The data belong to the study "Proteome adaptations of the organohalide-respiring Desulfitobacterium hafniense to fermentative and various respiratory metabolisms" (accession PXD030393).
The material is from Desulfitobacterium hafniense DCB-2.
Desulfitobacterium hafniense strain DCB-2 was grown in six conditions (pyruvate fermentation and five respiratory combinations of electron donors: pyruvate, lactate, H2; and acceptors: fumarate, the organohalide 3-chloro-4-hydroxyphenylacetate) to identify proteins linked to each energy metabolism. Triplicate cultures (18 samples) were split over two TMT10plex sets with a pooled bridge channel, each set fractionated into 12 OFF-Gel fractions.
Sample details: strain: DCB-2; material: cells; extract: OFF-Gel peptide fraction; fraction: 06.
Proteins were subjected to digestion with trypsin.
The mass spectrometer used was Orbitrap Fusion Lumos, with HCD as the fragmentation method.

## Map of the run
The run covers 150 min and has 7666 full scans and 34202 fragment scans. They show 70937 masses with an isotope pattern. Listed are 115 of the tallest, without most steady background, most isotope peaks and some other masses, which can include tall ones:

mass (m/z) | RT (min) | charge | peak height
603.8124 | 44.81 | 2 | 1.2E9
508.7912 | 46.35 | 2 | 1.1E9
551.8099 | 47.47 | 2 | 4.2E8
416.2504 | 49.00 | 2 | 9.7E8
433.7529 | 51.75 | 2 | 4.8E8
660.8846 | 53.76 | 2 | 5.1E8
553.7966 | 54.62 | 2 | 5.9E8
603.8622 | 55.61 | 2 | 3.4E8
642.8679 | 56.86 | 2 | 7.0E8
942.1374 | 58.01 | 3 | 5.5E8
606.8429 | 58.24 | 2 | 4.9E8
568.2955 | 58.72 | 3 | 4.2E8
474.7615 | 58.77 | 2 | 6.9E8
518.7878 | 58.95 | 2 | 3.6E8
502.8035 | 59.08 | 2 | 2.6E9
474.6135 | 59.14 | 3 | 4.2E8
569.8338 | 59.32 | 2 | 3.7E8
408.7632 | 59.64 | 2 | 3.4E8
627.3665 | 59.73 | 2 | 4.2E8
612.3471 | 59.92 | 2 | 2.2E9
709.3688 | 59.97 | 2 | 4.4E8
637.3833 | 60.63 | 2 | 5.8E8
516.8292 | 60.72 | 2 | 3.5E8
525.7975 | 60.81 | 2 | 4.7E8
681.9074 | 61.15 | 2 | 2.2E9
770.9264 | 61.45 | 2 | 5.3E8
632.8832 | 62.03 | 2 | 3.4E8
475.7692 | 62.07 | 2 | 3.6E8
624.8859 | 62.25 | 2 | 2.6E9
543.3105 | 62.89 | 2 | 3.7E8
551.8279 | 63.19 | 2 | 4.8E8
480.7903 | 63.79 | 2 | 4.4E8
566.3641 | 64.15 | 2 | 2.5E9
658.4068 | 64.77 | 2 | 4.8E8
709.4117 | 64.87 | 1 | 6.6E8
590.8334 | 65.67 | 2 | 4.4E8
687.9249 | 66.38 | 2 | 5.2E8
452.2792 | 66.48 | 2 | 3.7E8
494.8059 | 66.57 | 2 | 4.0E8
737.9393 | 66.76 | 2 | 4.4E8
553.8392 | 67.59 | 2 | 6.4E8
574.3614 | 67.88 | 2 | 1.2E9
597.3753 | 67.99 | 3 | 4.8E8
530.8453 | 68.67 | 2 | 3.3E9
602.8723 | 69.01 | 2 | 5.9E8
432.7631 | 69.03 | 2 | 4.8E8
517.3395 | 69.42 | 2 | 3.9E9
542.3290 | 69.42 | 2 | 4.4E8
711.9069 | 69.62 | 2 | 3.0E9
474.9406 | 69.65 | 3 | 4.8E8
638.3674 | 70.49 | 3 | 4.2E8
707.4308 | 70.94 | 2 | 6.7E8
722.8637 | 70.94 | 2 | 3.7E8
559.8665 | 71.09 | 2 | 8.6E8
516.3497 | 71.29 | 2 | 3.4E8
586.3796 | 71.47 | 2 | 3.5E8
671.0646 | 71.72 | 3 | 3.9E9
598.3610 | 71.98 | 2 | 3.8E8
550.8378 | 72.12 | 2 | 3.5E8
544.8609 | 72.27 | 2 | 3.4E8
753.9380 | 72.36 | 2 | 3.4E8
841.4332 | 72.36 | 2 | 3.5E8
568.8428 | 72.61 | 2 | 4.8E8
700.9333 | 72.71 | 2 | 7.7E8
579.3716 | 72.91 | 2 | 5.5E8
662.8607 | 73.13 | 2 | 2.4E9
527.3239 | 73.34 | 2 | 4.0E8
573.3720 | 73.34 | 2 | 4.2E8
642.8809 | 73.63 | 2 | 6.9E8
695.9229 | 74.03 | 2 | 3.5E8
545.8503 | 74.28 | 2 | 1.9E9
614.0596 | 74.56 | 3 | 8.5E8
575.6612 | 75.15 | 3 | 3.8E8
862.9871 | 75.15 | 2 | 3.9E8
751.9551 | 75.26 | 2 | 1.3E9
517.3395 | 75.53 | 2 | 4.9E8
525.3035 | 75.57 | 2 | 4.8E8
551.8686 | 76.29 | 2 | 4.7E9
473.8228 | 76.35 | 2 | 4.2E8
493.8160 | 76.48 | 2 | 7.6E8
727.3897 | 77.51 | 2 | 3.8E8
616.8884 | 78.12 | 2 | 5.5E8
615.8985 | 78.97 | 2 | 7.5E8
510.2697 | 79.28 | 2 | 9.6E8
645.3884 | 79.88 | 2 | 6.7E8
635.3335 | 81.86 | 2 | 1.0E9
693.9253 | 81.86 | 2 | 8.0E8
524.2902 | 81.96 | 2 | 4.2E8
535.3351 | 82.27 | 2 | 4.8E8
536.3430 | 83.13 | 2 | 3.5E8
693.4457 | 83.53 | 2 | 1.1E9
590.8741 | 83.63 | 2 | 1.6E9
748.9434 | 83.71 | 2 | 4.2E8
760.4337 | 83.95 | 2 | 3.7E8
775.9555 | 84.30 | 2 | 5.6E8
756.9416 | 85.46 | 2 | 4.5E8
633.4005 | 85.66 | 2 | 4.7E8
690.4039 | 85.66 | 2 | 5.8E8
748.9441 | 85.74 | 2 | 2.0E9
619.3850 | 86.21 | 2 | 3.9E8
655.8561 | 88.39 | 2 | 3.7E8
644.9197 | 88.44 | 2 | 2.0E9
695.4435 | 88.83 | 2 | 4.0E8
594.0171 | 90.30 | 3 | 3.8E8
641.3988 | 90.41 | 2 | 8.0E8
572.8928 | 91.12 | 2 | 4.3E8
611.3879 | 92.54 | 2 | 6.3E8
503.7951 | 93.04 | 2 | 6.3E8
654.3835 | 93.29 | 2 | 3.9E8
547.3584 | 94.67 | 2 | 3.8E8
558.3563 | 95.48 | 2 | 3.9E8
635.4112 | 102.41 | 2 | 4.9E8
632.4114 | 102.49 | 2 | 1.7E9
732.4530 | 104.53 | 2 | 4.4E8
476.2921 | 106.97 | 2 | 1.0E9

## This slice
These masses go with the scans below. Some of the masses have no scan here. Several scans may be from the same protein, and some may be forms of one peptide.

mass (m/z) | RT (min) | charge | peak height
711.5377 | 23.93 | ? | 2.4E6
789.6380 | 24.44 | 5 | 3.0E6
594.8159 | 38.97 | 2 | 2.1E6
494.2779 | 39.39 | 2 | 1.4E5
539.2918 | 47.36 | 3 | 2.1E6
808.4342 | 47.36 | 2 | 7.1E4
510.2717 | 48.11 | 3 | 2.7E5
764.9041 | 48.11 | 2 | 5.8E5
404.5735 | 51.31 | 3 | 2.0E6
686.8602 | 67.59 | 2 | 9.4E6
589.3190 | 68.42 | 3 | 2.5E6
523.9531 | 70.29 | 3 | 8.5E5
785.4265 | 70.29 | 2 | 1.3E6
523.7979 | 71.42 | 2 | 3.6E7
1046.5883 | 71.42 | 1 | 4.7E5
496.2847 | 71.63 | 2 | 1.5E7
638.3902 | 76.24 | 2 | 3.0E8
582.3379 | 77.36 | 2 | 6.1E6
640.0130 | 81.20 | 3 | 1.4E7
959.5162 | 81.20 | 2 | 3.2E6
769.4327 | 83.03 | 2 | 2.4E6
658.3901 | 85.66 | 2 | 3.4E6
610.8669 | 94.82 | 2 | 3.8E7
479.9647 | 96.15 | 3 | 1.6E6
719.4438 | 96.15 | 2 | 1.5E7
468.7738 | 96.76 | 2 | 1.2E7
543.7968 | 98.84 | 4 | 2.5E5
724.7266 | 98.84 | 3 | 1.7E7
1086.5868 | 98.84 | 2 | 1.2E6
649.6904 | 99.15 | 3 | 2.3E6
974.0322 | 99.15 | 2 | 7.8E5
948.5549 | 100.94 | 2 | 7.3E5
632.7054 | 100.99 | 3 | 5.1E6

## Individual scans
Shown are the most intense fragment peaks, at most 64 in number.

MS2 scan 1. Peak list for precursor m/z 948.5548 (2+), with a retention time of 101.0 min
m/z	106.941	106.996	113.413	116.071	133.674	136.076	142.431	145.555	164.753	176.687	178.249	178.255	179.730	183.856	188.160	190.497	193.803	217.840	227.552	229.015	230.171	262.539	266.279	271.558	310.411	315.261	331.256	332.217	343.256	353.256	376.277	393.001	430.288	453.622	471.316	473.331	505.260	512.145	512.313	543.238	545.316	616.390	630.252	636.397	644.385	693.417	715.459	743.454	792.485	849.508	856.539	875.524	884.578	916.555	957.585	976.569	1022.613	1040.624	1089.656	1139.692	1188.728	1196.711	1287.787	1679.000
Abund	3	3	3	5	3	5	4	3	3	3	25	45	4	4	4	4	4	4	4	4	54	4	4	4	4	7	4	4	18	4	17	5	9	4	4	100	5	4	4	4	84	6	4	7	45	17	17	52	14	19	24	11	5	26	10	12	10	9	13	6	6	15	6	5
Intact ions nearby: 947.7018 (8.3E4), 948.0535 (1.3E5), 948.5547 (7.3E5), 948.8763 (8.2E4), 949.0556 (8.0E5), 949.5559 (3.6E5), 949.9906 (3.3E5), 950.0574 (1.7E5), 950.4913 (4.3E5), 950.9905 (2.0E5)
Fragment assignments: 136.076 Imm-Y, 230.171 tag ion, 315.261 a1, 343.256 b1, 376.277 y1, 430.288 b2, 473.331 y2, 545.316 b3, 616.390 a4, 636.397 y3, 644.385 b4, 693.417 y4, 715.459 a5, 743.454 b5, 792.485 y5, 856.539 b6, 875.524 y6-CH4SO, 916.555 parent-CH4SO++, 957.585 b7, 976.569 y7-CH4SO, 1040.624 b8-CH4SO, 1089.656 y8-CH4SO, 1139.692 b9-CH4SO, 1188.728 y9-CH4SO, 1196.711 b10-CH4SO, 1287.787 y10-CH4SO
Sequence: (+229.16)-LSDVVITM(+15.99)VGYPK(+229.16) (99%)
From: 6-phosphogluconate dehydrogenase NAD-binding (Dhaf_1318, B8G256)

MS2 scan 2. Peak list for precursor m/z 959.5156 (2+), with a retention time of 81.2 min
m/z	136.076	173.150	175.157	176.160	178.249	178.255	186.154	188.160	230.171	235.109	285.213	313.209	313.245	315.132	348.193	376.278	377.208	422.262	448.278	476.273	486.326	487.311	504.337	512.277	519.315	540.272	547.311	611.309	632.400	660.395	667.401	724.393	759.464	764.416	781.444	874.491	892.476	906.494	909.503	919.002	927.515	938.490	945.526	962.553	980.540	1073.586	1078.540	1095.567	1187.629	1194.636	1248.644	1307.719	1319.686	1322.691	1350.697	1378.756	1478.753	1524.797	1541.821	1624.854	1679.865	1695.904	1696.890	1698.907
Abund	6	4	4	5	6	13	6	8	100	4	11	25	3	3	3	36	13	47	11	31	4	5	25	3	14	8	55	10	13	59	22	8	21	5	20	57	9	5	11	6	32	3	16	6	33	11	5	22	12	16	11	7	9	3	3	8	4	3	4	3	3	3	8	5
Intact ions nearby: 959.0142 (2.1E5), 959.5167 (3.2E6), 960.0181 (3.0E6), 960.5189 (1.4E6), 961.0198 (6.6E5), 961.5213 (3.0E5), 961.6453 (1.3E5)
Fragment assignments: 136.076 Imm-Y, 230.171 tag ion, 315.132 internal DAQ, 348.193 internal YAL, 376.278 y1, 377.208 b1, 476.273 b2-CH4SO, 486.326 y2-H2O, 487.311 y2-NH3, 504.337 y2, 512.277 a2, 540.272 b2, 547.311 b3-CH4SO, 611.309 b3, 660.395 b4-CH4SO, 667.401 y3, 724.393 b4, 759.464 b5-CH4SO, 764.416 y4-NH3, 781.444 y4, 874.491 b6-CH4SO, 892.476 y5-NH3, 909.503 y5, 927.515 parent-CH4SO++, 938.490 b6, 945.526 b7-CH4SO, 980.540 y6, 1073.586 b8-CH4SO, 1078.540 y7-NH3, 1095.567 y7, 1187.629 b9-CH4SO, 1194.636 y8, 1307.719 y9, 1350.697 b10-CH4SO, 1378.756 y10, 1478.753 b11-CH4SO, 1524.797 y11-NH3, 1541.821 y11
Sequence: (+229.16)-M(+15.99)YALVDAQNYQK(+229.16) (99%)
From: Uncharacterized protein (Dhaf_0992, B8FYG5)

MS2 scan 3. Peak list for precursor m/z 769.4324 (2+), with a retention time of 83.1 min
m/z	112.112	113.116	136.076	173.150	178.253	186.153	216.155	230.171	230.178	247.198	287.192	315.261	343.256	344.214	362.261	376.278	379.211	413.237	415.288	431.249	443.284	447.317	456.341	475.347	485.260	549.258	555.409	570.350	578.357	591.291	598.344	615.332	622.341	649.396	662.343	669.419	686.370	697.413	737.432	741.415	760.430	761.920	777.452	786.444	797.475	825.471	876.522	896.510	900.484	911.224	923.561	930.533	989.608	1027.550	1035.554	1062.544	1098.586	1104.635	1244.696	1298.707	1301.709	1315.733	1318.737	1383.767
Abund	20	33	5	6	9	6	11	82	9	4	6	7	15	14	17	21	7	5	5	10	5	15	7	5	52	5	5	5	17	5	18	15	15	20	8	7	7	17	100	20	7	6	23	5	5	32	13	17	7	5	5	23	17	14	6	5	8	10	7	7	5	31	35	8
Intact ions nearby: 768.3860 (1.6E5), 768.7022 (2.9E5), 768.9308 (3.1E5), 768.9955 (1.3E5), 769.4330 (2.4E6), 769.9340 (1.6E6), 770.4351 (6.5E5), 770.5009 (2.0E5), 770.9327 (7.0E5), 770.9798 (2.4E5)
Fragment assignments: 230.171 tag ion, 287.192 b1, 376.278 y1, 447.317 y2, 485.260 b3-CH4SO, 549.258 b3, 578.357 y3, 598.344 b4-CH4SO, 649.396 y4, 662.343 b4, 697.413 b5-CH4SO, 737.432 parent-CH4SO++, 760.430 parent-H2O++, 777.452 y5, 825.471 b6-CH4SO, 876.522 y6, 896.510 b7-CH4SO, 989.608 y7, 1027.550 b8-CH4SO, 1098.586 b9-CH4SO, 1104.635 y8
Sequence: (+229.16)-GM(+15.99)DLVQAMAK(+229.16) (99%)
From: Carbon monoxide dehydrogenase (Dhaf_2798, B8FXA3)

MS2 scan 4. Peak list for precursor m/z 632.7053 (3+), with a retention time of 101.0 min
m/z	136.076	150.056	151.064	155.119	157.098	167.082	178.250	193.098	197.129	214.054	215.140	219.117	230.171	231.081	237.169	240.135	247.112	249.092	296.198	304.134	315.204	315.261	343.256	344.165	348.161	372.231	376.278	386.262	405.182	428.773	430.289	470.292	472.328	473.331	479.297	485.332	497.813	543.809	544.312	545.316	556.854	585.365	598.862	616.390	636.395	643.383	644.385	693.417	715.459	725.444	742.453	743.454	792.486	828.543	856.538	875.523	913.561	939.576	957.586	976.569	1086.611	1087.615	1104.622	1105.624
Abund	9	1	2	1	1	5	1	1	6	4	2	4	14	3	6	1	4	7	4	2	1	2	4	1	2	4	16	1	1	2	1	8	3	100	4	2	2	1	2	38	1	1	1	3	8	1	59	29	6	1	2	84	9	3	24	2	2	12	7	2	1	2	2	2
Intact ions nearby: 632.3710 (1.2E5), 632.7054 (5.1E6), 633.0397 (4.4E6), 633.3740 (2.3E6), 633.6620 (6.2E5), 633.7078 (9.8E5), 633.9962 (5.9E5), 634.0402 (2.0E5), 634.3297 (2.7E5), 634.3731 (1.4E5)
The same neutral mass as scan 1, in a different charge state and at about the same time. The peaks in common include that scan's b5, b6, b7, y1, y2, y3, y4 and y5.
Fragment assignments: 136.076 Imm-Y, 157.098 internal VG, 197.129 internal IT-H2O, 215.140 internal IT, 219.117 internal M(+15.99)V-CO, 230.171 tag ion, 231.081 internal TM(+15.99)-H2O, 237.169 y2++, 247.112 internal M(+15.99)V, 249.092 internal TM(+15.99), 304.134 internal M(+15.99)VG, 315.261 a1, 343.256 b1, 348.161 internal TM(+15.99)V, 376.278 y1, 405.182 internal TM(+15.99)VG, 430.289 b2, 473.331 y2, 545.316 b3, 616.390 a4, 636.395 y3, 644.385 b4, 693.417 y4, 715.459 a5, 725.444 b5-H2O, 743.454 b5, 792.486 y5, 828.543 a6, 856.538 b6, 875.523 y6-CH4SO, 939.576 b7-H2O, 957.586 b7, 976.569 y7-CH4SO, 1086.611 b8-H2O, 1087.615 b8-H2O iso1, 1104.622 b8
Sequence: (+229.16)-LSDVVITM(+15.99)VGYPK(+229.16) (99%)
From: 6-phosphogluconate dehydrogenase NAD-binding (Dhaf_1318, B8G256)

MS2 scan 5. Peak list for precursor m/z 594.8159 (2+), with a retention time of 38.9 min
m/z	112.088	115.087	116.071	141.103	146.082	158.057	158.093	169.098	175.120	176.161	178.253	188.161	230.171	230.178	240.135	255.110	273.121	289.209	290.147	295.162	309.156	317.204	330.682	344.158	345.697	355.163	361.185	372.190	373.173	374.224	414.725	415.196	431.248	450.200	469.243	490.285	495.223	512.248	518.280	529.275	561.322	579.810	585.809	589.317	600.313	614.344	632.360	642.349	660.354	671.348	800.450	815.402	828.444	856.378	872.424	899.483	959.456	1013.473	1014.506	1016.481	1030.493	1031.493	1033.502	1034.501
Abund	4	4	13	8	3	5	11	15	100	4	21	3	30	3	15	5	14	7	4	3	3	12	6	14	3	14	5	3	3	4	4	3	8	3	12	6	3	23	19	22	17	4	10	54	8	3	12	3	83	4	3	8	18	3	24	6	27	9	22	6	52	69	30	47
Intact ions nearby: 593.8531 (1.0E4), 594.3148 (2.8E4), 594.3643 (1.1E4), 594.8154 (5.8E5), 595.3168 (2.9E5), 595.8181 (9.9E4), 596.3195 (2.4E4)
Fragment assignments: 112.088 Imm-R-NH3, 141.103 internal AP-CO, 158.093 y1-NH3, 169.098 internal AP, 175.120 y1, 230.171 tag ion, 240.135 internal AAP, 273.121 y2-NH3, 289.209 a1, 290.147 y2, 317.204 b1, 344.158 y3-NH3, 355.163 internal PAAD, 361.185 y3, 374.224 b2, 415.196 y4-NH3, 431.248 b3, 490.285 a4, 512.248 y5-NH3, 518.280 b4, 529.275 y5, 561.322 a5, 585.809 parent-H2O++, 589.317 b5, 600.313 y6, 632.360 a6, 642.349 b6-H2O, 660.354 b6, 671.348 y7, 800.450 a8, 815.402 y9, 828.444 b8, 872.424 y10, 899.483 b9, 1014.506 b10
Sequence: (+229.16)-SGGSAAPAADR (99%)
From: Rhodanese domain protein (Dhaf_3866, B8FS94)

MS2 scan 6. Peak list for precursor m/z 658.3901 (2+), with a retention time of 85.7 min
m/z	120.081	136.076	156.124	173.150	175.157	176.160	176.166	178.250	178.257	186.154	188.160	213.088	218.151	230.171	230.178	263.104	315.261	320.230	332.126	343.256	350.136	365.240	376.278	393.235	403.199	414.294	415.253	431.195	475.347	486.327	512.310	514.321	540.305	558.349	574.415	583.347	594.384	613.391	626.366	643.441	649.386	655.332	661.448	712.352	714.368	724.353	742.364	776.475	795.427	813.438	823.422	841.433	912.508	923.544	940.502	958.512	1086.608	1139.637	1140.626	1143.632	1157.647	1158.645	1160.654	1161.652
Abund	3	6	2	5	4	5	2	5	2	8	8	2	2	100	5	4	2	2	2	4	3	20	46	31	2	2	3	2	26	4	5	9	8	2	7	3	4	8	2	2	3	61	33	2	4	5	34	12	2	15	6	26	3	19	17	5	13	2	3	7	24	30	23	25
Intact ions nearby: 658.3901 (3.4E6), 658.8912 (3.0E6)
Fragment assignments: 120.081 Imm-F, 136.076 Imm-Y, 230.171 tag ion, 263.104 internal FD, 332.126 internal FDS-H2O, 350.136 internal FDS, 365.240 a1, 376.278 y1, 393.235 b1, 475.347 y2, 512.310 a2, 540.305 b2, 574.415 y3, 643.441 y4-H2O, 649.386 parent-H2O++, 655.332 b3, 661.448 y4, 714.368 a4, 724.353 b4-H2O, 742.364 b4, 776.475 y5, 813.438 a5, 823.422 b5-H2O, 841.433 b5, 912.508 a6, 923.544 y6, 940.502 b6
Sequence: (+229.16)-YFDSVVK(+229.16) (99%)
From: Transcriptional regulator, LysR family (Dhaf_0620, B8FV40)

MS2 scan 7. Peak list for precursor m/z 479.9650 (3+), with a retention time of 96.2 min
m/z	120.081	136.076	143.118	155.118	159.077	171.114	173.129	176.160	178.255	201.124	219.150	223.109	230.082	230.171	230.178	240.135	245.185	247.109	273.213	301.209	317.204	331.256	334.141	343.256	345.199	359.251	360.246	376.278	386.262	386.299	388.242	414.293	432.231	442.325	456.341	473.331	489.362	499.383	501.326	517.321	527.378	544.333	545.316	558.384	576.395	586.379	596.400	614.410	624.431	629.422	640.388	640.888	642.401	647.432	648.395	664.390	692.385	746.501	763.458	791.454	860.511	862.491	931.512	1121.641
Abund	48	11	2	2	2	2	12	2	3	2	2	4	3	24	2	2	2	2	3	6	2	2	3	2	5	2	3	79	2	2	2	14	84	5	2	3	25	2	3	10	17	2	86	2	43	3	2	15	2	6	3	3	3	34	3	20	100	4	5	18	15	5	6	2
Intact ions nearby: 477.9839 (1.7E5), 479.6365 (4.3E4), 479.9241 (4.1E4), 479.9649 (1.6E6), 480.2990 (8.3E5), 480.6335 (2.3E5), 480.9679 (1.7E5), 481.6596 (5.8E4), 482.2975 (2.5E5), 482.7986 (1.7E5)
Fragment assignments: 120.081 Imm-F, 143.118 internal VA-CO, 159.077 internal AS, 171.114 internal VA, 173.129 internal SI-CO, 201.124 internal SI, 230.171 tag ion, 245.185 y2++, 317.204 b1, 359.251 y1-NH3, 376.278 y1, 432.231 b2, 489.362 y2, 517.321 a3, 545.316 b3, 558.384 y3-H2O, 576.395 y3, 629.422 y4-H2O, 647.432 y4, 664.390 a4, 692.385 b4, 746.501 y5, 763.458 a5, 791.454 b5, 862.491 b6, 931.512 b7-H2O
Sequence: (+229.16)-SDIFVASIK(+229.16) (99%)
From: Uncharacterized protein (Dhaf_0992, B8FYG5)

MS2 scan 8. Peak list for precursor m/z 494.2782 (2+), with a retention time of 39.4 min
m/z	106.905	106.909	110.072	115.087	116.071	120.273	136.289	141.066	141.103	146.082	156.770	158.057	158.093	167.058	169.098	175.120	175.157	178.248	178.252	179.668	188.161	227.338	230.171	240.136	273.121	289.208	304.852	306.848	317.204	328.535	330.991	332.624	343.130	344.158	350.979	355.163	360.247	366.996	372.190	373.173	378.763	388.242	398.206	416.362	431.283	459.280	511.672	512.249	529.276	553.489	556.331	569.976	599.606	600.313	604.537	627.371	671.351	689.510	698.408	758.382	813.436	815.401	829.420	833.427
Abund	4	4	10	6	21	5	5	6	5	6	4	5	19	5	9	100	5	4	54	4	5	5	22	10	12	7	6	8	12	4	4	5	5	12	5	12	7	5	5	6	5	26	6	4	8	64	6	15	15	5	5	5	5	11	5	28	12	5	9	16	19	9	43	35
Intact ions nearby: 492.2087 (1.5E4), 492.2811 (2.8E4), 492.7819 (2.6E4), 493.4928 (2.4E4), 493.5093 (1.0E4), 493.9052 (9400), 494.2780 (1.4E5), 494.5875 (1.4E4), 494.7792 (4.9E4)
Against scan 5, the neutral mass is about 201.08 Da lighter. Shared peaks include that scan's b1, y1, y5, y6 and y7. Moved by the same mass: that scan's b5 to 388.242 (b2 here), b6 to 459.280 (b3 here), b8 to 627.371 (b5 here), b9 to 698.408 (b6 here), b10 to 813.436 (b7 here).
Fragment assignments: 141.103 internal AP-CO, 158.093 y1-NH3, 169.098 internal AP, 175.120 y1, 230.171 tag ion, 240.136 internal AAP, 273.121 y2-NH3, 289.208 a1, 317.204 b1, 344.158 y3-NH3, 355.163 internal PAAD, 360.247 a2, 388.242 b2, 431.283 a3, 459.280 b3, 512.249 y5-NH3, 529.276 y5, 556.331 b4, 600.313 y6, 627.371 b5, 671.351 y7, 698.408 b6, 813.436 b7
Sequence: (+229.16)-SAAPAADR (99%)
From: Rhodanese domain protein (Dhaf_3866, B8FS94)

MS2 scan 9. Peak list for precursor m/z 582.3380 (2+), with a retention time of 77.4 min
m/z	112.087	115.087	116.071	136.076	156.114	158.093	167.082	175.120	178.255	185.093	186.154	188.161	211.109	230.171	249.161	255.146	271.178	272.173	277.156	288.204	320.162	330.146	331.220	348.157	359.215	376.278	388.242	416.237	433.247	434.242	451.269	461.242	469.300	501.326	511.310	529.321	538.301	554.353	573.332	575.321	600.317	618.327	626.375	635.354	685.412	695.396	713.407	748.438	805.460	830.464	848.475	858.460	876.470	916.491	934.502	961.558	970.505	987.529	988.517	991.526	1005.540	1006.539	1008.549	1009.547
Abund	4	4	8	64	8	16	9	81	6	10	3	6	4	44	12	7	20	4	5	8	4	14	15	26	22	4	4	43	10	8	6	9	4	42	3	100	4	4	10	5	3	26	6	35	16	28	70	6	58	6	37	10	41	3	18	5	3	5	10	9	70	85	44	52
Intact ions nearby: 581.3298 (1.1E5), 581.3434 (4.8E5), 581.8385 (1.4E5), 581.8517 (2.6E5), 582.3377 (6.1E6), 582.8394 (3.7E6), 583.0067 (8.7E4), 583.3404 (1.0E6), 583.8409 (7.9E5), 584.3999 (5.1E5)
Fragment assignments: 112.087 Imm-R-NH3, 136.076 Imm-Y, 158.093 y1-NH3, 167.082 internal PS-H2O, 175.120 y1, 185.093 internal PS, 230.171 tag ion, 249.161 internal YI-CO, 271.178 y2-NH3, 277.156 internal YI, 288.204 y2, 330.146 internal PSY-H2O, 331.220 a1, 348.157 internal PSY, 359.215 b1, 388.242 a2, 416.237 b2, 434.242 y3-NH3, 451.269 y3, 461.242 internal LPSY, 501.326 a3, 511.310 b3-H2O, 529.321 b3, 538.301 y4, 573.332 parent-H2O++, 618.327 y5-NH3, 626.375 b4, 635.354 y5, 685.412 a5, 695.396 b5-H2O, 713.407 b5, 748.438 y6, 805.460 y7, 848.475 a6, 858.460 b6-H2O, 876.470 b6
Sequence: (+229.16)-EGLPSYIR (99%)
From: Uncharacterized protein (Dhaf_0992, B8FYG5)

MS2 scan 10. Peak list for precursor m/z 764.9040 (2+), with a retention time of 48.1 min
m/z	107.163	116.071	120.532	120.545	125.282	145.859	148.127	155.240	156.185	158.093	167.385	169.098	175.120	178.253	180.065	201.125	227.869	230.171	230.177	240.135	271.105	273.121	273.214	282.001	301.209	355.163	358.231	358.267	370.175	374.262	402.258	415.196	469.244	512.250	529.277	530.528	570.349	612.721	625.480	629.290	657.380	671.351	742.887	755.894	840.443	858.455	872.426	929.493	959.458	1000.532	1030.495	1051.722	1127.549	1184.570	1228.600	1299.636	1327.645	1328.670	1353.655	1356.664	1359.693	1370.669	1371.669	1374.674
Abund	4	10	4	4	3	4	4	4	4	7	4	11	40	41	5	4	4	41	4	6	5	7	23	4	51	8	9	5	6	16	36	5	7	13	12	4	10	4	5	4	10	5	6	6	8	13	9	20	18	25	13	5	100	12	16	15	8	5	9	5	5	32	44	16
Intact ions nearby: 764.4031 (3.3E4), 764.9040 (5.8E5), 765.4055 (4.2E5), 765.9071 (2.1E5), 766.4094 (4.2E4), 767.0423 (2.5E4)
Against scan 5, the neutral mass is about 340.18 Da heavier. The peaks in common include scan 5's y1, y5, y7 and y10. Shifted by that mass: scan 5's b1 to 657.380 (b5 here), b4 to 858.455 (b8 here), b5 to 929.493 (b9 here), b6 to 1000.532 (b10 here).
Fragment assignments: 158.093 y1-NH3, 169.098 internal PA, 175.120 y1, 230.171 tag ion, 240.135 internal AAP, 273.121 y2-NH3, 273.214 a1, 301.209 b1, 355.163 internal PAAD, 370.175 internal PASGG, 374.262 a2, 402.258 b2, 415.196 y4-NH3, 512.250 y5-NH3, 529.277 y5, 570.349 b4, 657.380 b5, 671.351 y7, 755.894 parent-H2O++, 840.443 b8-H2O, 858.455 b8, 872.426 y10, 929.493 b9, 959.458 y11, 1000.532 b10, 1030.495 y12, 1127.549 y13, 1228.600 y14
Sequence: (+229.16)-ATPASGGSAAPAADR (99%)
From: Rhodanese domain protein (Dhaf_3866, B8FS94)

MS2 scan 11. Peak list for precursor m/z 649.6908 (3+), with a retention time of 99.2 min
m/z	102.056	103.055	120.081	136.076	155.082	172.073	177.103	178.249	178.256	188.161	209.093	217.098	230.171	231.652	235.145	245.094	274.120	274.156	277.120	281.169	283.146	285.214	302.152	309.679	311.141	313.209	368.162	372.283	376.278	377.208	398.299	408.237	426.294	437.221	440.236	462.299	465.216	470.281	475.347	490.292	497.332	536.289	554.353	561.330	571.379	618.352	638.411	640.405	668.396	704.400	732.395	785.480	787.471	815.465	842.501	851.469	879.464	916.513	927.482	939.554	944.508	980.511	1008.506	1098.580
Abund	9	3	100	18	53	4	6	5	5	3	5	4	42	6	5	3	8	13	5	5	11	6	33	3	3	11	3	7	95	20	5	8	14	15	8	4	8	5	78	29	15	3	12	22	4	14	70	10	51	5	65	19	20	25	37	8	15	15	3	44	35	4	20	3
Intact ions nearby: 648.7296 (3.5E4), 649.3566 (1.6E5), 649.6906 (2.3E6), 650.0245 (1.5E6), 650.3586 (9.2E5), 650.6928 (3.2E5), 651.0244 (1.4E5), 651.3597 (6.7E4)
Fragment assignments: 102.056 Imm-E, 120.081 Imm-F, 136.076 Imm-Y, 155.082 internal PG, 172.073 internal GN, 230.171 tag ion, 277.120 internal FE, 283.146 internal FY-CO, 302.152 internal PGF, 311.141 internal FY, 368.162 internal GFY, 376.278 y1, 377.208 b1, 426.294 b2-CH4SO, 462.299 a2, 465.216 internal PGFY, 470.281 y6++, 475.347 y2, 490.292 b2, 497.332 b3-CH4SO, 554.353 b4-CH4SO, 561.330 b3, 618.352 b4, 638.411 y3, 668.396 b5-CH4SO, 704.400 a5, 732.395 b5, 785.480 y4, 815.465 b6-CH4SO, 842.501 y5, 851.469 a6, 879.464 b6, 939.554 y6, 944.508 b7-CH4SO, 980.511 a7, 1008.506 b7, 1098.580 b9-CH4SO
Sequence: (+229.16)-M(+15.99)IAGNFEPGFYVK(+229.16) (99%)
From: 6-phosphogluconate dehydrogenase NAD-binding (Dhaf_1318, B8G256)

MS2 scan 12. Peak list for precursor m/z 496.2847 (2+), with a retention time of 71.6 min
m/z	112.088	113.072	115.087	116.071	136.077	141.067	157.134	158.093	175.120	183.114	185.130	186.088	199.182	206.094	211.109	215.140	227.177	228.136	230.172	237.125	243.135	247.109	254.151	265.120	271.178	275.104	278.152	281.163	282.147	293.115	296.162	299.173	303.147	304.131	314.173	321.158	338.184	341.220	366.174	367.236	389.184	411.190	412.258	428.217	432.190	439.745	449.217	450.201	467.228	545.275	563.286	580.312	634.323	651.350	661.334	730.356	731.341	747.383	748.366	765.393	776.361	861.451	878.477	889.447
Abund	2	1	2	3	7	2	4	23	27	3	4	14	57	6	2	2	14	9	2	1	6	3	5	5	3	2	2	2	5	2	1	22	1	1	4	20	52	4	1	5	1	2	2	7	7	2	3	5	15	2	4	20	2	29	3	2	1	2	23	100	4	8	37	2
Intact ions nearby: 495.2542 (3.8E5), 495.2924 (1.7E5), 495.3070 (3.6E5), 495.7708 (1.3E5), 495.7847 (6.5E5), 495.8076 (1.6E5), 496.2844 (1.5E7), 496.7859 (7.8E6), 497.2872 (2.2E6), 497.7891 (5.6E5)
Fragment assignments: 112.088 Imm-R-NH3, 136.077 Imm-Y, 157.134 internal AL-CO, 158.093 y1-NH3, 175.120 y1, 185.130 internal AL, 186.088 internal NA, 199.182 a2, 215.140 internal LE-CO, 227.177 b2, 228.136 internal LN, 243.135 internal LE, 265.120 internal EY-CO, 275.104 internal EY-H2O, 282.147 y4-NH3++, 293.115 internal EY, 296.162 internal ALE-H2O, 299.173 internal LNA, 314.173 internal ALE, 321.158 y2-NH3, 338.184 y2, 341.220 b3, 412.258 b4, 428.217 internal NALE, 439.745 y7++, 449.217 y3-H2O, 450.201 y3-NH3, 467.228 y3, 563.286 y4-NH3, 580.312 y4, 634.323 y5-NH3, 651.350 y5, 747.383 y6-H2O, 748.366 y6-NH3, 765.393 y6, 861.451 y7-NH3, 878.477 y7
Sequence: ILNALEYR (99%)
From: Carbon monoxide dehydrogenase (Dhaf_2798, B8FXA3)

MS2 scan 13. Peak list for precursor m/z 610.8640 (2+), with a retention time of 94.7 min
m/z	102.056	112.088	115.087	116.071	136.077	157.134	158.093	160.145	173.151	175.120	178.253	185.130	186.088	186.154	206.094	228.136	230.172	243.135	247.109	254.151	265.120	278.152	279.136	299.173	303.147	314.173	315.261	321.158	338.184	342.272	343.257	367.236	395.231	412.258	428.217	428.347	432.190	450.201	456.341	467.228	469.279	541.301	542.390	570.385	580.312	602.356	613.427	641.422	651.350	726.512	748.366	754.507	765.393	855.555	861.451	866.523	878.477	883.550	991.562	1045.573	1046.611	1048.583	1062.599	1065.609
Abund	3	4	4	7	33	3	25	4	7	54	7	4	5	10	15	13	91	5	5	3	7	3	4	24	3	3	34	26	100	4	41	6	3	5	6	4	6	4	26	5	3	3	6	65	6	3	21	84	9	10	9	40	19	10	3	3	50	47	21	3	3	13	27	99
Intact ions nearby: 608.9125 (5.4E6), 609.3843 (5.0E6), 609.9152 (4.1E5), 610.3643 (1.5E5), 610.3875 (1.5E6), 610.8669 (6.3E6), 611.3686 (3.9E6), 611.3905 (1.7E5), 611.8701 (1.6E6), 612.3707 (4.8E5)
Compared with scan 12, the neutral mass is about 229.16 Da heavier. Recurring here: scan 12's y1, y2, y3, y4, y5, y6 and y7. Shifted by that mass: that scan's b2 to 456.341, b3 to 570.385, b4 to 641.422.
Fragment assignments: 102.056 Imm-E, 112.088 Imm-R-NH3, 136.077 Imm-Y, 157.134 internal AL-CO, 158.093 y1-NH3, 175.120 y1, 185.130 internal AL, 186.088 internal NA, 228.136 internal LN, 230.172 tag ion, 243.135 internal LE, 299.173 internal LNA, 314.173 internal ALE, 315.261 a1, 321.158 y2-NH3, 338.184 y2, 343.257 b1, 412.258 internal LNAL, 428.217 internal NALE, 428.347 a2, 450.201 y3-NH3, 456.341 b2, 467.228 y3, 542.390 a3, 570.385 b3, 580.312 y4, 602.356 parent-NH3++, 613.427 a4, 641.422 b4, 651.350 y5, 726.512 a5, 748.366 y6-NH3, 754.507 b5, 765.393 y6, 855.555 a6, 861.451 y7-NH3, 866.523 b6-NH3, 878.477 y7, 883.550 b6, 1046.611 b7
Sequence: (+229.16)-ILNALEYR (99%)
From: Carbon monoxide dehydrogenase (Dhaf_2798, B8FXA3)

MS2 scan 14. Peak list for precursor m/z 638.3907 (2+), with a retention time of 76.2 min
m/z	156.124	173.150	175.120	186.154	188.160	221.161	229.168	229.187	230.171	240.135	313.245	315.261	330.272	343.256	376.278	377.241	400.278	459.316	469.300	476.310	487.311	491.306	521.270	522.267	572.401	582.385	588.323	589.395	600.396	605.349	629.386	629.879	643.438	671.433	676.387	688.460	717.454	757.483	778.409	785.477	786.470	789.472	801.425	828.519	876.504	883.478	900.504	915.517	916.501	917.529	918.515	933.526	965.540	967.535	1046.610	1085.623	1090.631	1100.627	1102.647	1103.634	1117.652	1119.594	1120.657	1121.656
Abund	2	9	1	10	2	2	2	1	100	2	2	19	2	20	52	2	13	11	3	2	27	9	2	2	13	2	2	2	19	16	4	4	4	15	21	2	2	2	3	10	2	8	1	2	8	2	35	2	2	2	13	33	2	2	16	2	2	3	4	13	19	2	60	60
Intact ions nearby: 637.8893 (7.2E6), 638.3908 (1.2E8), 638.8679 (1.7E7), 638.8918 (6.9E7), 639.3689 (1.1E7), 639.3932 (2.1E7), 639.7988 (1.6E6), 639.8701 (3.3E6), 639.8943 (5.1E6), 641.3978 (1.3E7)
Fragment assignments: 230.171 tag ion, 315.261 a1, 343.256 b1, 376.278 y1, 400.278 b2, 459.316 a3, 469.300 b3-H2O, 487.311 b3, 491.306 y2, 572.401 a4, 582.385 b4-H2O, 588.323 y3-NH3, 600.396 b4, 605.349 y3, 629.386 parent-H2O++, 629.879 parent-NH3++, 643.438 a5, 671.433 b5, 676.387 y4, 757.483 a6, 785.477 b6, 789.472 y5, 876.504 y6, 883.478 b7-NH3, 900.504 b7, 915.517 y7-H2O, 916.501 y7-NH3, 933.526 y7
Sequence: (+229.16)-LGSLANDK(+229.16) (99%)
From: CO dehydrogenase/acetyl-CoA synthase delta subunit, TIM barrel (Dhaf_2793, B8FX98)

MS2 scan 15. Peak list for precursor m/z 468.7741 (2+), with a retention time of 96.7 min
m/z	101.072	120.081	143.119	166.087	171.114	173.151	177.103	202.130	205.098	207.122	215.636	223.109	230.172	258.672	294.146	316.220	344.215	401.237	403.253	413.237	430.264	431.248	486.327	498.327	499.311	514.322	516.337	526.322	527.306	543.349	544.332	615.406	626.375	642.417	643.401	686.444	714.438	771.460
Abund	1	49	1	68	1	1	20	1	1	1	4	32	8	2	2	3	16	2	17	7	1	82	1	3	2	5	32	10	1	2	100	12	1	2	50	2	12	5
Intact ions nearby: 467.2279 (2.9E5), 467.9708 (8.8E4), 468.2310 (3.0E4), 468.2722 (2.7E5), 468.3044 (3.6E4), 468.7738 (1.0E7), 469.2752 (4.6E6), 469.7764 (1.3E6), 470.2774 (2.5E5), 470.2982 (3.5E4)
Fragment assignments: 120.081 Imm-F, 143.119 internal VA-CO, 166.087 y1, 171.114 internal VA, 205.098 y2-H2O, 223.109 y2, 230.172 tag ion, 294.146 y3, 316.220 a1, 344.215 b1, 403.253 a2, 413.237 b2-H2O, 431.248 b2, 516.337 a3, 526.322 b3-H2O, 527.306 b3-NH3, 544.332 b3, 615.406 a4, 626.375 b4-NH3, 643.401 b4, 686.444 a5, 714.438 b5, 771.460 b6
Sequence: (+229.16)-NSLVAGF (99%)
From: Carbon monoxide dehydrogenase (Dhaf_2798, B8FXA3)

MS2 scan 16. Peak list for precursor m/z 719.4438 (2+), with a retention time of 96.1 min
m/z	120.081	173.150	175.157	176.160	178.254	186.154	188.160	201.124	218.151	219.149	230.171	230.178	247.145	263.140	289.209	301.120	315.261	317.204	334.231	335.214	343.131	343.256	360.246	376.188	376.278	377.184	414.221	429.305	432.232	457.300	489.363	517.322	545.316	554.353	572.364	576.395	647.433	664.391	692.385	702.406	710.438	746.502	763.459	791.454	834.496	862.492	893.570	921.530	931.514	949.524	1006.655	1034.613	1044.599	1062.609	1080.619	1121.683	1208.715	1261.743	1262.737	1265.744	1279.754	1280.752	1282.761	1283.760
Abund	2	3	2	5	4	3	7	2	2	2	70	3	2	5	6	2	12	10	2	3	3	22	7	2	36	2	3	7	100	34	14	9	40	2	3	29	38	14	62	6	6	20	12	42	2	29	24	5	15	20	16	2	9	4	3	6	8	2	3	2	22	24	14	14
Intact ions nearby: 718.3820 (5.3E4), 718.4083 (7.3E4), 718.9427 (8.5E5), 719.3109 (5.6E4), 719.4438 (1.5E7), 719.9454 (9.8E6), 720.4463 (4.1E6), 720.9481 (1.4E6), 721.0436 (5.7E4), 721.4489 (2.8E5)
Same neutral mass as scan 7, at another charge and at about the same time. Shared peaks include scan 7's b4, b5, b6, y1, y2, y3, y4 and y5.
Fragment assignments: 120.081 Imm-F, 201.124 internal SI, 219.149 internal FV-CO, 230.171 tag ion, 247.145 internal FV, 289.209 a1, 317.204 b1, 376.188 internal DIF, 376.278 y1, 414.221 b2-H2O, 432.232 b2, 489.363 y2, 517.322 a3, 545.316 b3, 576.395 y3, 647.433 y4, 664.391 a4, 692.385 b4, 710.438 parent-H2O++, 746.502 y5, 763.459 a5, 791.454 b5, 834.496 a6, 862.492 b6, 893.570 y6, 921.530 a7, 931.514 b7-H2O, 949.524 b7, 1006.655 y7, 1034.613 a8, 1044.599 b8-H2O, 1062.609 b8, 1121.683 y8
Sequence: (+229.16)-SDIFVASIK(+229.16) (99%)
From: Uncharacterized protein (Dhaf_0992, B8FYG5)

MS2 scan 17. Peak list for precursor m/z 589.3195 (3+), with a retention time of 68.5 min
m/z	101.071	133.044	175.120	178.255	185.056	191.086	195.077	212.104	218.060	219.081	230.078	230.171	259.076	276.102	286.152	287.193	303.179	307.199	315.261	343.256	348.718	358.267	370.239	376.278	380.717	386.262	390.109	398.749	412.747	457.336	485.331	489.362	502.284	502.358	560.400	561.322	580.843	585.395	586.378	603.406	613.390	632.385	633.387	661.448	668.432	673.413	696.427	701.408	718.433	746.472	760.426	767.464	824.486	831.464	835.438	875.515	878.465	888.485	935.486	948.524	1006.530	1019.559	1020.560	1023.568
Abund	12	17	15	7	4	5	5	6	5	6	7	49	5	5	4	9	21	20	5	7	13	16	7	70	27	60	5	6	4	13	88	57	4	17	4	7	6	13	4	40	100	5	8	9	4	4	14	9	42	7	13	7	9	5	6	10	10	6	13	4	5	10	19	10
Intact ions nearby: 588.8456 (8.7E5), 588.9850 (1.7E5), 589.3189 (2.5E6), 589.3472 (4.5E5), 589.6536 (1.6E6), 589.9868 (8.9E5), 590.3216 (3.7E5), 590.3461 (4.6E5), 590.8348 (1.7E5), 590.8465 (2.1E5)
Fragment assignments: 101.071 Imm-Q, 133.044 Imm-C(cam), 191.086 internal M(+15.99)A-CO, 218.060 internal GC(+57.02), 219.081 internal M(+15.99)A, 230.078 internal N(+0.98)N, 230.171 tag ion, 276.102 internal QM(+15.99), 287.193 b1, 358.267 a2, 376.278 y1, 386.262 b2, 390.109 internal C(+57.02)N(+0.98)N, 457.336 a3, 485.331 b3, 489.362 y2, 585.395 y3-H2O, 586.378 y3-NH3, 603.406 y3, 613.390 b4, 696.427 b5-CH4SO, 701.408 y4-NH3, 718.433 y4, 760.426 b5, 767.464 b6-CH4SO, 824.486 b7-CH4SO, 831.464 b6, 878.465 y5, 888.485 b7, 935.486 y6, 1006.530 y7
Sequence: (+229.16)-GVVQM(+15.99)AGC(+57.02)N(+0.98)NLK(+229.16) (98%)
From: Carbon monoxide dehydrogenase (Dhaf_2798, B8FXA3)

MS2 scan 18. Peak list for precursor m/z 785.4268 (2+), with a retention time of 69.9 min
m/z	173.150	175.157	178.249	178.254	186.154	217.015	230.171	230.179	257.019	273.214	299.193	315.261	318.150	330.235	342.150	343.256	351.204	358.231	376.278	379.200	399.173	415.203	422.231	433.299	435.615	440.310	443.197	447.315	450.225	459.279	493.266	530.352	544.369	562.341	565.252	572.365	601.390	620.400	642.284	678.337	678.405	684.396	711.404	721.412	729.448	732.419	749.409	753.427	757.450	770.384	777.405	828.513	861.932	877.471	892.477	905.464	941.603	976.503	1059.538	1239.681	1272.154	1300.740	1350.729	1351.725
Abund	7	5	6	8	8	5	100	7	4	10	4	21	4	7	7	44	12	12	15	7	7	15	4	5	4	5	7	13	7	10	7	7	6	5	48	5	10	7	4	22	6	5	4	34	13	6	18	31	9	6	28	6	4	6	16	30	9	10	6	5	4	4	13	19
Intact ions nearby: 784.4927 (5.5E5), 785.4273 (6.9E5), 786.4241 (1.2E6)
Fragment assignments: 230.171 tag ion, 376.278 y1, 422.231 a2, 447.315 y2, 450.225 b2, 530.352 y3-CH4SO, 565.252 b3, 601.390 y4-CH4SO, 678.337 b4, 729.448 y5-CH4SO, 749.409 a5, 753.427 parent-CH4SO++, 777.405 b5, 828.513 y6-CH4SO, 877.471 a6, 905.464 b6, 941.603 y7-CH4SO, 976.503 b7, 1059.538 b8-CH4SO
Sequence: (+229.16)-GM(+31.99)DLVQAM(+15.99)AK(+229.16) (90%)
From: Carbon monoxide dehydrogenase (Dhaf_2798, B8FXA3)

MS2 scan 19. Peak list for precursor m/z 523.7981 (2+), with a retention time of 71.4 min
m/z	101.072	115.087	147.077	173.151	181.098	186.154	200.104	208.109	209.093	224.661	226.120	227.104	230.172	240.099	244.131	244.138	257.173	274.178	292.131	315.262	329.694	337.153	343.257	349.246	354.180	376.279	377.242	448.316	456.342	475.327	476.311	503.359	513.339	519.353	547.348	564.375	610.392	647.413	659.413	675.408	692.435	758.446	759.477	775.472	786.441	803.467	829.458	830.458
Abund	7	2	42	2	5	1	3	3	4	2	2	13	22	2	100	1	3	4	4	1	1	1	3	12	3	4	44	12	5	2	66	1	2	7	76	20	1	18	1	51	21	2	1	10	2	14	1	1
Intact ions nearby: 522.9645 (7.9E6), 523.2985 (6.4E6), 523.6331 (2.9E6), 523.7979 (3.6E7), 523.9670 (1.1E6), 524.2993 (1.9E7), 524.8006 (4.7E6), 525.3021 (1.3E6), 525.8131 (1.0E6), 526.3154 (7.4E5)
Fragment assignments: 101.072 Imm-Q, 147.077 y1, 200.104 internal AQ, 226.120 y2-H2O, 227.104 y2-NH3, 230.172 tag ion, 244.131 y2, 349.246 a1, 354.180 y3-H2O, 377.242 b1, 448.316 a2, 476.311 b2, 519.353 a3, 547.348 b3, 647.413 a4, 675.408 b4, 775.472 a5, 786.441 b5-NH3, 803.467 b5
Sequence: (+229.16)-FVAQQPQ (99%)
From: Carbon monoxide dehydrogenase (Dhaf_2798, B8FXA3)

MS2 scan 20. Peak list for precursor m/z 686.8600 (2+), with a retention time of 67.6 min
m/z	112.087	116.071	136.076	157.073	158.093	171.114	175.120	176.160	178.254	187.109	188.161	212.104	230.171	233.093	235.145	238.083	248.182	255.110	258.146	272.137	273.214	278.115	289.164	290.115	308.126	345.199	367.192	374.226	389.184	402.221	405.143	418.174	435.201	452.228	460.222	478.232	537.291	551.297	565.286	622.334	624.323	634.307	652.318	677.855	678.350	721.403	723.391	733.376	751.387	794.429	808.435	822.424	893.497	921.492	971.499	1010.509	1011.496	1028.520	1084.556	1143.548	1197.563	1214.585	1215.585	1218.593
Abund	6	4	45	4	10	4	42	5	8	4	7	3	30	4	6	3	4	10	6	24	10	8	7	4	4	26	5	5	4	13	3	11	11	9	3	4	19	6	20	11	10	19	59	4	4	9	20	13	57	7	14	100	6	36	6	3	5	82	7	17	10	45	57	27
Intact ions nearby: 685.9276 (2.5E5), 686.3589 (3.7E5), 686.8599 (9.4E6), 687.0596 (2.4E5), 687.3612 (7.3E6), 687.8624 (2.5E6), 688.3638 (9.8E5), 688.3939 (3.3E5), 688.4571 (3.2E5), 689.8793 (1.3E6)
Fragment assignments: 112.087 Imm-R-NH3, 136.076 Imm-Y, 158.093 y1-NH3, 171.114 internal VA, 175.120 y1, 187.109 internal SV, 230.171 tag ion, 258.146 internal SVA, 272.137 y2-NH3, 278.115 internal YN, 289.164 y2, 290.115 internal GYS-H2O, 308.126 internal GYS, 345.199 b1, 374.226 a2, 402.221 b2, 435.201 y3-NH3, 452.228 y3, 537.291 a3, 551.297 y4, 565.286 b3, 622.334 y5, 624.323 a4, 634.307 b4-H2O, 652.318 b4, 677.855 parent-H2O++, 678.350 parent-NH3++, 721.403 y6, 723.391 a5, 733.376 b5-H2O, 751.387 b5, 794.429 a6, 808.435 y7, 822.424 b6, 893.497 a7, 921.492 b7, 971.499 y8, 1010.509 y9-H2O, 1011.496 y9-NH3, 1028.520 y9, 1084.556 b8
Sequence: (+229.16)-DGYSVAVYNR (99%)
From: 6-phosphogluconate dehydrogenase NAD-binding (Dhaf_1318, B8G256)

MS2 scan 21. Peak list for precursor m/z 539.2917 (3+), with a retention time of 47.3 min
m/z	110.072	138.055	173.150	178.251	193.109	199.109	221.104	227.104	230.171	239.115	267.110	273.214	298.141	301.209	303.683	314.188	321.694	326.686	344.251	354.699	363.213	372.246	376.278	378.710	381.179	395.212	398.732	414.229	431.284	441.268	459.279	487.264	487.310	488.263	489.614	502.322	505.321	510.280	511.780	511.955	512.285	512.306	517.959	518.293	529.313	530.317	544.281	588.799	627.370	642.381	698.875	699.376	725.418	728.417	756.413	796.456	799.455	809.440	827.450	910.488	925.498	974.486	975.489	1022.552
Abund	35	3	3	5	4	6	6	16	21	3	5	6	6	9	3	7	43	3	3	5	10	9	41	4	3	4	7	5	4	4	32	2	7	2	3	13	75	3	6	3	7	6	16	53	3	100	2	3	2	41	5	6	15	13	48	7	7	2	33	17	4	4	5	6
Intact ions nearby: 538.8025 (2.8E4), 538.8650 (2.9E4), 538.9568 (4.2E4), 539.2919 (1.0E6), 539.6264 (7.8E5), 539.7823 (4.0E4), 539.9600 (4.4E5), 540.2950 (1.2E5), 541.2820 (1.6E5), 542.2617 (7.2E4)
Fragment assignments: 110.072 Imm-H, 199.109 internal PE-CO, 227.104 internal PE, 230.171 tag ion, 239.115 internal HE-CO, 267.110 internal HE, 273.214 a1, 298.141 internal APE, 301.209 b1, 321.694 y3++, 344.251 a2, 363.213 y4-CH4SO++, 372.246 b2, 376.278 y1, 395.212 y4++, 431.284 a3, 441.268 b3-H2O, 459.279 b3, 487.310 y2-H2O, 502.322 a4, 505.321 y2, 512.306 b4-H2O, 517.959 parent-CH4SO+++, 530.317 b4, 627.370 b5, 642.381 y3, 725.418 y4-CH4SO, 728.417 a6, 756.413 b6, 796.456 y5-CH4SO, 799.455 a7, 809.440 b7-H2O, 827.450 b7, 910.488 b8-CH4SO, 925.498 y6-CH4SO, 974.486 b8, 975.489 b8 iso1, 1022.552 y7-CH4SO
Sequence: (+229.16)-AASAPEAM(+15.99)HEK(+229.16) (99%)
From: Carbon monoxide dehydrogenase (Dhaf_2798, B8FXA3)

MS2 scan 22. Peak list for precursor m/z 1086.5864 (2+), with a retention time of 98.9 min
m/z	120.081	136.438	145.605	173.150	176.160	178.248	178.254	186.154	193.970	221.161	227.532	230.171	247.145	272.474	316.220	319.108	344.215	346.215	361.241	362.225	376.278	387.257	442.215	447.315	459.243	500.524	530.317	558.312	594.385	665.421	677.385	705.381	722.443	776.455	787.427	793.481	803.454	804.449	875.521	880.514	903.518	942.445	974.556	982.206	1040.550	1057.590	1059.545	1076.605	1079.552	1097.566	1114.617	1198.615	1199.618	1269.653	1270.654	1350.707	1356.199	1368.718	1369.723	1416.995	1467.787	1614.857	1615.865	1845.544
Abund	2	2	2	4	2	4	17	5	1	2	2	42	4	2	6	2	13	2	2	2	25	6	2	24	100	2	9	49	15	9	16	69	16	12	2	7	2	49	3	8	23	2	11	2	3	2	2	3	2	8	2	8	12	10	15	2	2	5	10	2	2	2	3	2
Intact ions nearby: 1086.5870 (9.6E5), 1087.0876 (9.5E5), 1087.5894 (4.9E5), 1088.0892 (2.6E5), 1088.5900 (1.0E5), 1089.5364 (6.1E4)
Fragment assignments: 120.081 Imm-F, 230.171 tag ion, 247.145 internal VF, 316.220 a1, 319.108 internal TGC(+57.02), 344.215 b1, 346.215 internal VFV, 376.278 y1, 442.215 b2-NH3, 447.315 y2, 459.243 b2, 530.317 a3, 558.312 b3, 594.385 y3, 665.421 y4, 677.385 a4, 705.381 b4, 722.443 y5, 776.455 y6-NH3, 787.427 b5-NH3, 793.481 y6, 804.449 b5, 875.521 a6, 880.514 y7, 903.518 b6, 974.556 b7, 1040.550 y8, 1057.590 b8-H2O, 1079.552 y9-H2O, 1097.566 y9, 1114.617 b9-H2O, 1198.615 y10, 1269.653 y11, 1270.654 y11 iso1, 1350.707 y12-H2O, 1368.718 y12, 1467.787 y13, 1614.857 y14, 1615.865 y14 iso1
Sequence: (+229.16)-NDVFVVATGC(+57.02)SAGAFAK(+229.16) (99%)
From: Carbon monoxide dehydrogenase (Dhaf_2798, B8FXA3)

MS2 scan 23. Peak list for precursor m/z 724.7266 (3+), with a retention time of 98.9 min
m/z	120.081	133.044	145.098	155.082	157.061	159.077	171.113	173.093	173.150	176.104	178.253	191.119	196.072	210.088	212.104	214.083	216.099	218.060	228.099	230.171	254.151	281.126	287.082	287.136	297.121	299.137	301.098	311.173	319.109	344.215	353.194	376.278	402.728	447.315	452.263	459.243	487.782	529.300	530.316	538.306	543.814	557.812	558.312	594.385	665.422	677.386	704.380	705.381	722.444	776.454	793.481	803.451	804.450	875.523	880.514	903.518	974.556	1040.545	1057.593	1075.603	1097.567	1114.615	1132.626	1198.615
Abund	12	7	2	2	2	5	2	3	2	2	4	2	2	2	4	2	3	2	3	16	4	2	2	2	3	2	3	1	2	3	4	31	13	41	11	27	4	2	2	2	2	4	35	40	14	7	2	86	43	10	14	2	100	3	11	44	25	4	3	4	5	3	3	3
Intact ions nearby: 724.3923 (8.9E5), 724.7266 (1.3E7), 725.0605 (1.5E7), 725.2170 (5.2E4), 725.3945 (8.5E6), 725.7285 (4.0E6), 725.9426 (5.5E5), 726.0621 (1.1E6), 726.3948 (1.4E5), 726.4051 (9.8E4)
The same neutral mass as scan 22, at another charge and at about the same time. Recurring here: that scan's y3, y4, y5, y6, y7, y8, y9 and y10.
Fragment assignments: 120.081 Imm-F, 133.044 Imm-C(cam), 145.098 internal AT-CO, 155.082 internal AT-H2O, 159.077 internal TG, 171.113 internal VA, 173.093 internal AT, 216.099 internal SAG, 218.060 internal GC(+57.02), 230.171 tag ion, 287.136 internal SAGA, 301.098 internal TGC(+57.02)-H2O, 319.109 internal TGC(+57.02), 344.215 b1, 376.278 y1, 447.315 y2, 459.243 b2, 530.316 a3, 558.312 b3, 594.385 y3, 665.422 y4, 677.386 a4, 705.381 b4, 722.444 y5, 776.454 y6-NH3, 793.481 y6, 804.450 b5, 875.523 a6, 880.514 y7, 903.518 b6, 974.556 b7, 1040.545 y8, 1057.593 b8-H2O, 1075.603 b8, 1097.567 y9, 1114.615 b9-H2O, 1132.626 b9, 1198.615 y10
Sequence: (+229.16)-NDVFVVATGC(+57.02)SAGAFAK(+229.16) (99%)
From: Carbon monoxide dehydrogenase (Dhaf_2798, B8FXA3)

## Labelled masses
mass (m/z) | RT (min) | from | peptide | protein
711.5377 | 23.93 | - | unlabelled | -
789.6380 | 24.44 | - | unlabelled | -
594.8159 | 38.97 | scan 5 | (+229.16)-SGGSAAPAADR | Rhodanese domain protein (B8FS94)
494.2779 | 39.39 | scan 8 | (+229.16)-SAAPAADR | Rhodanese domain protein (B8FS94)
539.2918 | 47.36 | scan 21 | (+229.16)-AASAPEAM(+15.99)HEK(+229.16) | Carbon monoxide dehydrogenase (B8FXA3)
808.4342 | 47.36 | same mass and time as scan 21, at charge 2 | (+229.16)-AASAPEAM(+15.99)HEK(+229.16) | Carbon monoxide dehydrogenase (B8FXA3)
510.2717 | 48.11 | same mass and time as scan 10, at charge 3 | (+229.16)-ATPASGGSAAPAADR | Rhodanese domain protein (B8FS94)
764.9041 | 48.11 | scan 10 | (+229.16)-ATPASGGSAAPAADR | Rhodanese domain protein (B8FS94)
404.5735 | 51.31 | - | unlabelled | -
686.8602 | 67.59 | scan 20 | (+229.16)-DGYSVAVYNR | 6-phosphogluconate dehydrogenase NAD-binding (B8G256)
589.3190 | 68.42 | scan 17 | (+229.16)-GVVQM(+15.99)AGC(+57.02)N(+0.98)NLK(+229.16) | Carbon monoxide dehydrogenase (B8FXA3)
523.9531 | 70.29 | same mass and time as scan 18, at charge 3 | (+229.16)-GM(+31.99)DLVQAM(+15.99)AK(+229.16) | Carbon monoxide dehydrogenase (B8FXA3)
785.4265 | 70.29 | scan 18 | (+229.16)-GM(+31.99)DLVQAM(+15.99)AK(+229.16) | Carbon monoxide dehydrogenase (B8FXA3)
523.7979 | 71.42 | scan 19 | (+229.16)-FVAQQPQ | Carbon monoxide dehydrogenase (B8FXA3)
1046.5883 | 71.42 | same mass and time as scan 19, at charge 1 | (+229.16)-FVAQQPQ | Carbon monoxide dehydrogenase (B8FXA3)
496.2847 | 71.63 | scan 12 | ILNALEYR | Carbon monoxide dehydrogenase (B8FXA3)
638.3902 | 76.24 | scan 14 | (+229.16)-LGSLANDK(+229.16) | CO dehydrogenase/acetyl-CoA synthase delta subunit, TIM barrel (B8FX98)
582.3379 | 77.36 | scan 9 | (+229.16)-EGLPSYIR | Uncharacterized protein (B8FYG5)
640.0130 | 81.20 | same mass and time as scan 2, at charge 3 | (+229.16)-M(+15.99)YALVDAQNYQK(+229.16) | Uncharacterized protein (B8FYG5)
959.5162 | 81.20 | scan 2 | (+229.16)-M(+15.99)YALVDAQNYQK(+229.16) | Uncharacterized protein (B8FYG5)
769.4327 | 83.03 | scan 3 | (+229.16)-GM(+15.99)DLVQAMAK(+229.16) | Carbon monoxide dehydrogenase (B8FXA3)
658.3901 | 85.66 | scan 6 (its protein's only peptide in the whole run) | (+229.16)-YFDSVVK(+229.16) | Transcriptional regulator, LysR family (B8FV40) (rests on one peptide)
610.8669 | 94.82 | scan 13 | (+229.16)-ILNALEYR | Carbon monoxide dehydrogenase (B8FXA3)
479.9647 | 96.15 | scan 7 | (+229.16)-SDIFVASIK(+229.16) | Uncharacterized protein (B8FYG5)
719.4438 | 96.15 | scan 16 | (+229.16)-SDIFVASIK(+229.16) | Uncharacterized protein (B8FYG5)
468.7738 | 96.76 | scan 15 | (+229.16)-NSLVAGF | Carbon monoxide dehydrogenase (B8FXA3)
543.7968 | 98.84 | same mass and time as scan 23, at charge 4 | (+229.16)-NDVFVVATGC(+57.02)SAGAFAK(+229.16) | Carbon monoxide dehydrogenase (B8FXA3)
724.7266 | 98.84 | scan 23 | (+229.16)-NDVFVVATGC(+57.02)SAGAFAK(+229.16) | Carbon monoxide dehydrogenase (B8FXA3)
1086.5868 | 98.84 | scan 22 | (+229.16)-NDVFVVATGC(+57.02)SAGAFAK(+229.16) | Carbon monoxide dehydrogenase (B8FXA3)
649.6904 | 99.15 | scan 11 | (+229.16)-M(+15.99)IAGNFEPGFYVK(+229.16) | 6-phosphogluconate dehydrogenase NAD-binding (B8G256)
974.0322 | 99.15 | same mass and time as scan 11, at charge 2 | (+229.16)-M(+15.99)IAGNFEPGFYVK(+229.16) | 6-phosphogluconate dehydrogenase NAD-binding (B8G256)
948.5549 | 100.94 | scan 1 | (+229.16)-LSDVVITM(+15.99)VGYPK(+229.16) | 6-phosphogluconate dehydrogenase NAD-binding (B8G256)
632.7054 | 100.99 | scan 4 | (+229.16)-LSDVVITM(+15.99)VGYPK(+229.16) | 6-phosphogluconate dehydrogenase NAD-binding (B8G256)

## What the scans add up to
- Scans 1, 4, 11 and 20: 3 peptides of 6-phosphogluconate dehydrogenase NAD-binding (Dhaf_1318, B8G256). These scans cover residues 27-36, 61-73 and 227-239 of its 291 residues.
- Scans 2, 7, 9 and 16: 3 peptides of Uncharacterized protein (Dhaf_0992, B8FYG5). These scans cover residues 183-190, 421-432 and 493-501 of its 533 residues.
- Scans 3, 12, 13, 15, 17, 18, 19, 21, 22 and 23: 7 peptides of Carbon monoxide dehydrogenase (Dhaf_2798, B8FXA3). These scans cover residues 52-58, 422-428, 460-471, 488-504, 554-563, 575-585 and 643-650 of its 672 residues.
- Scans 5, 8 and 10: 3 peptides of Rhodanese domain protein (Dhaf_3866, B8FS94). These scans cover residues 24-38 of its 166 residues.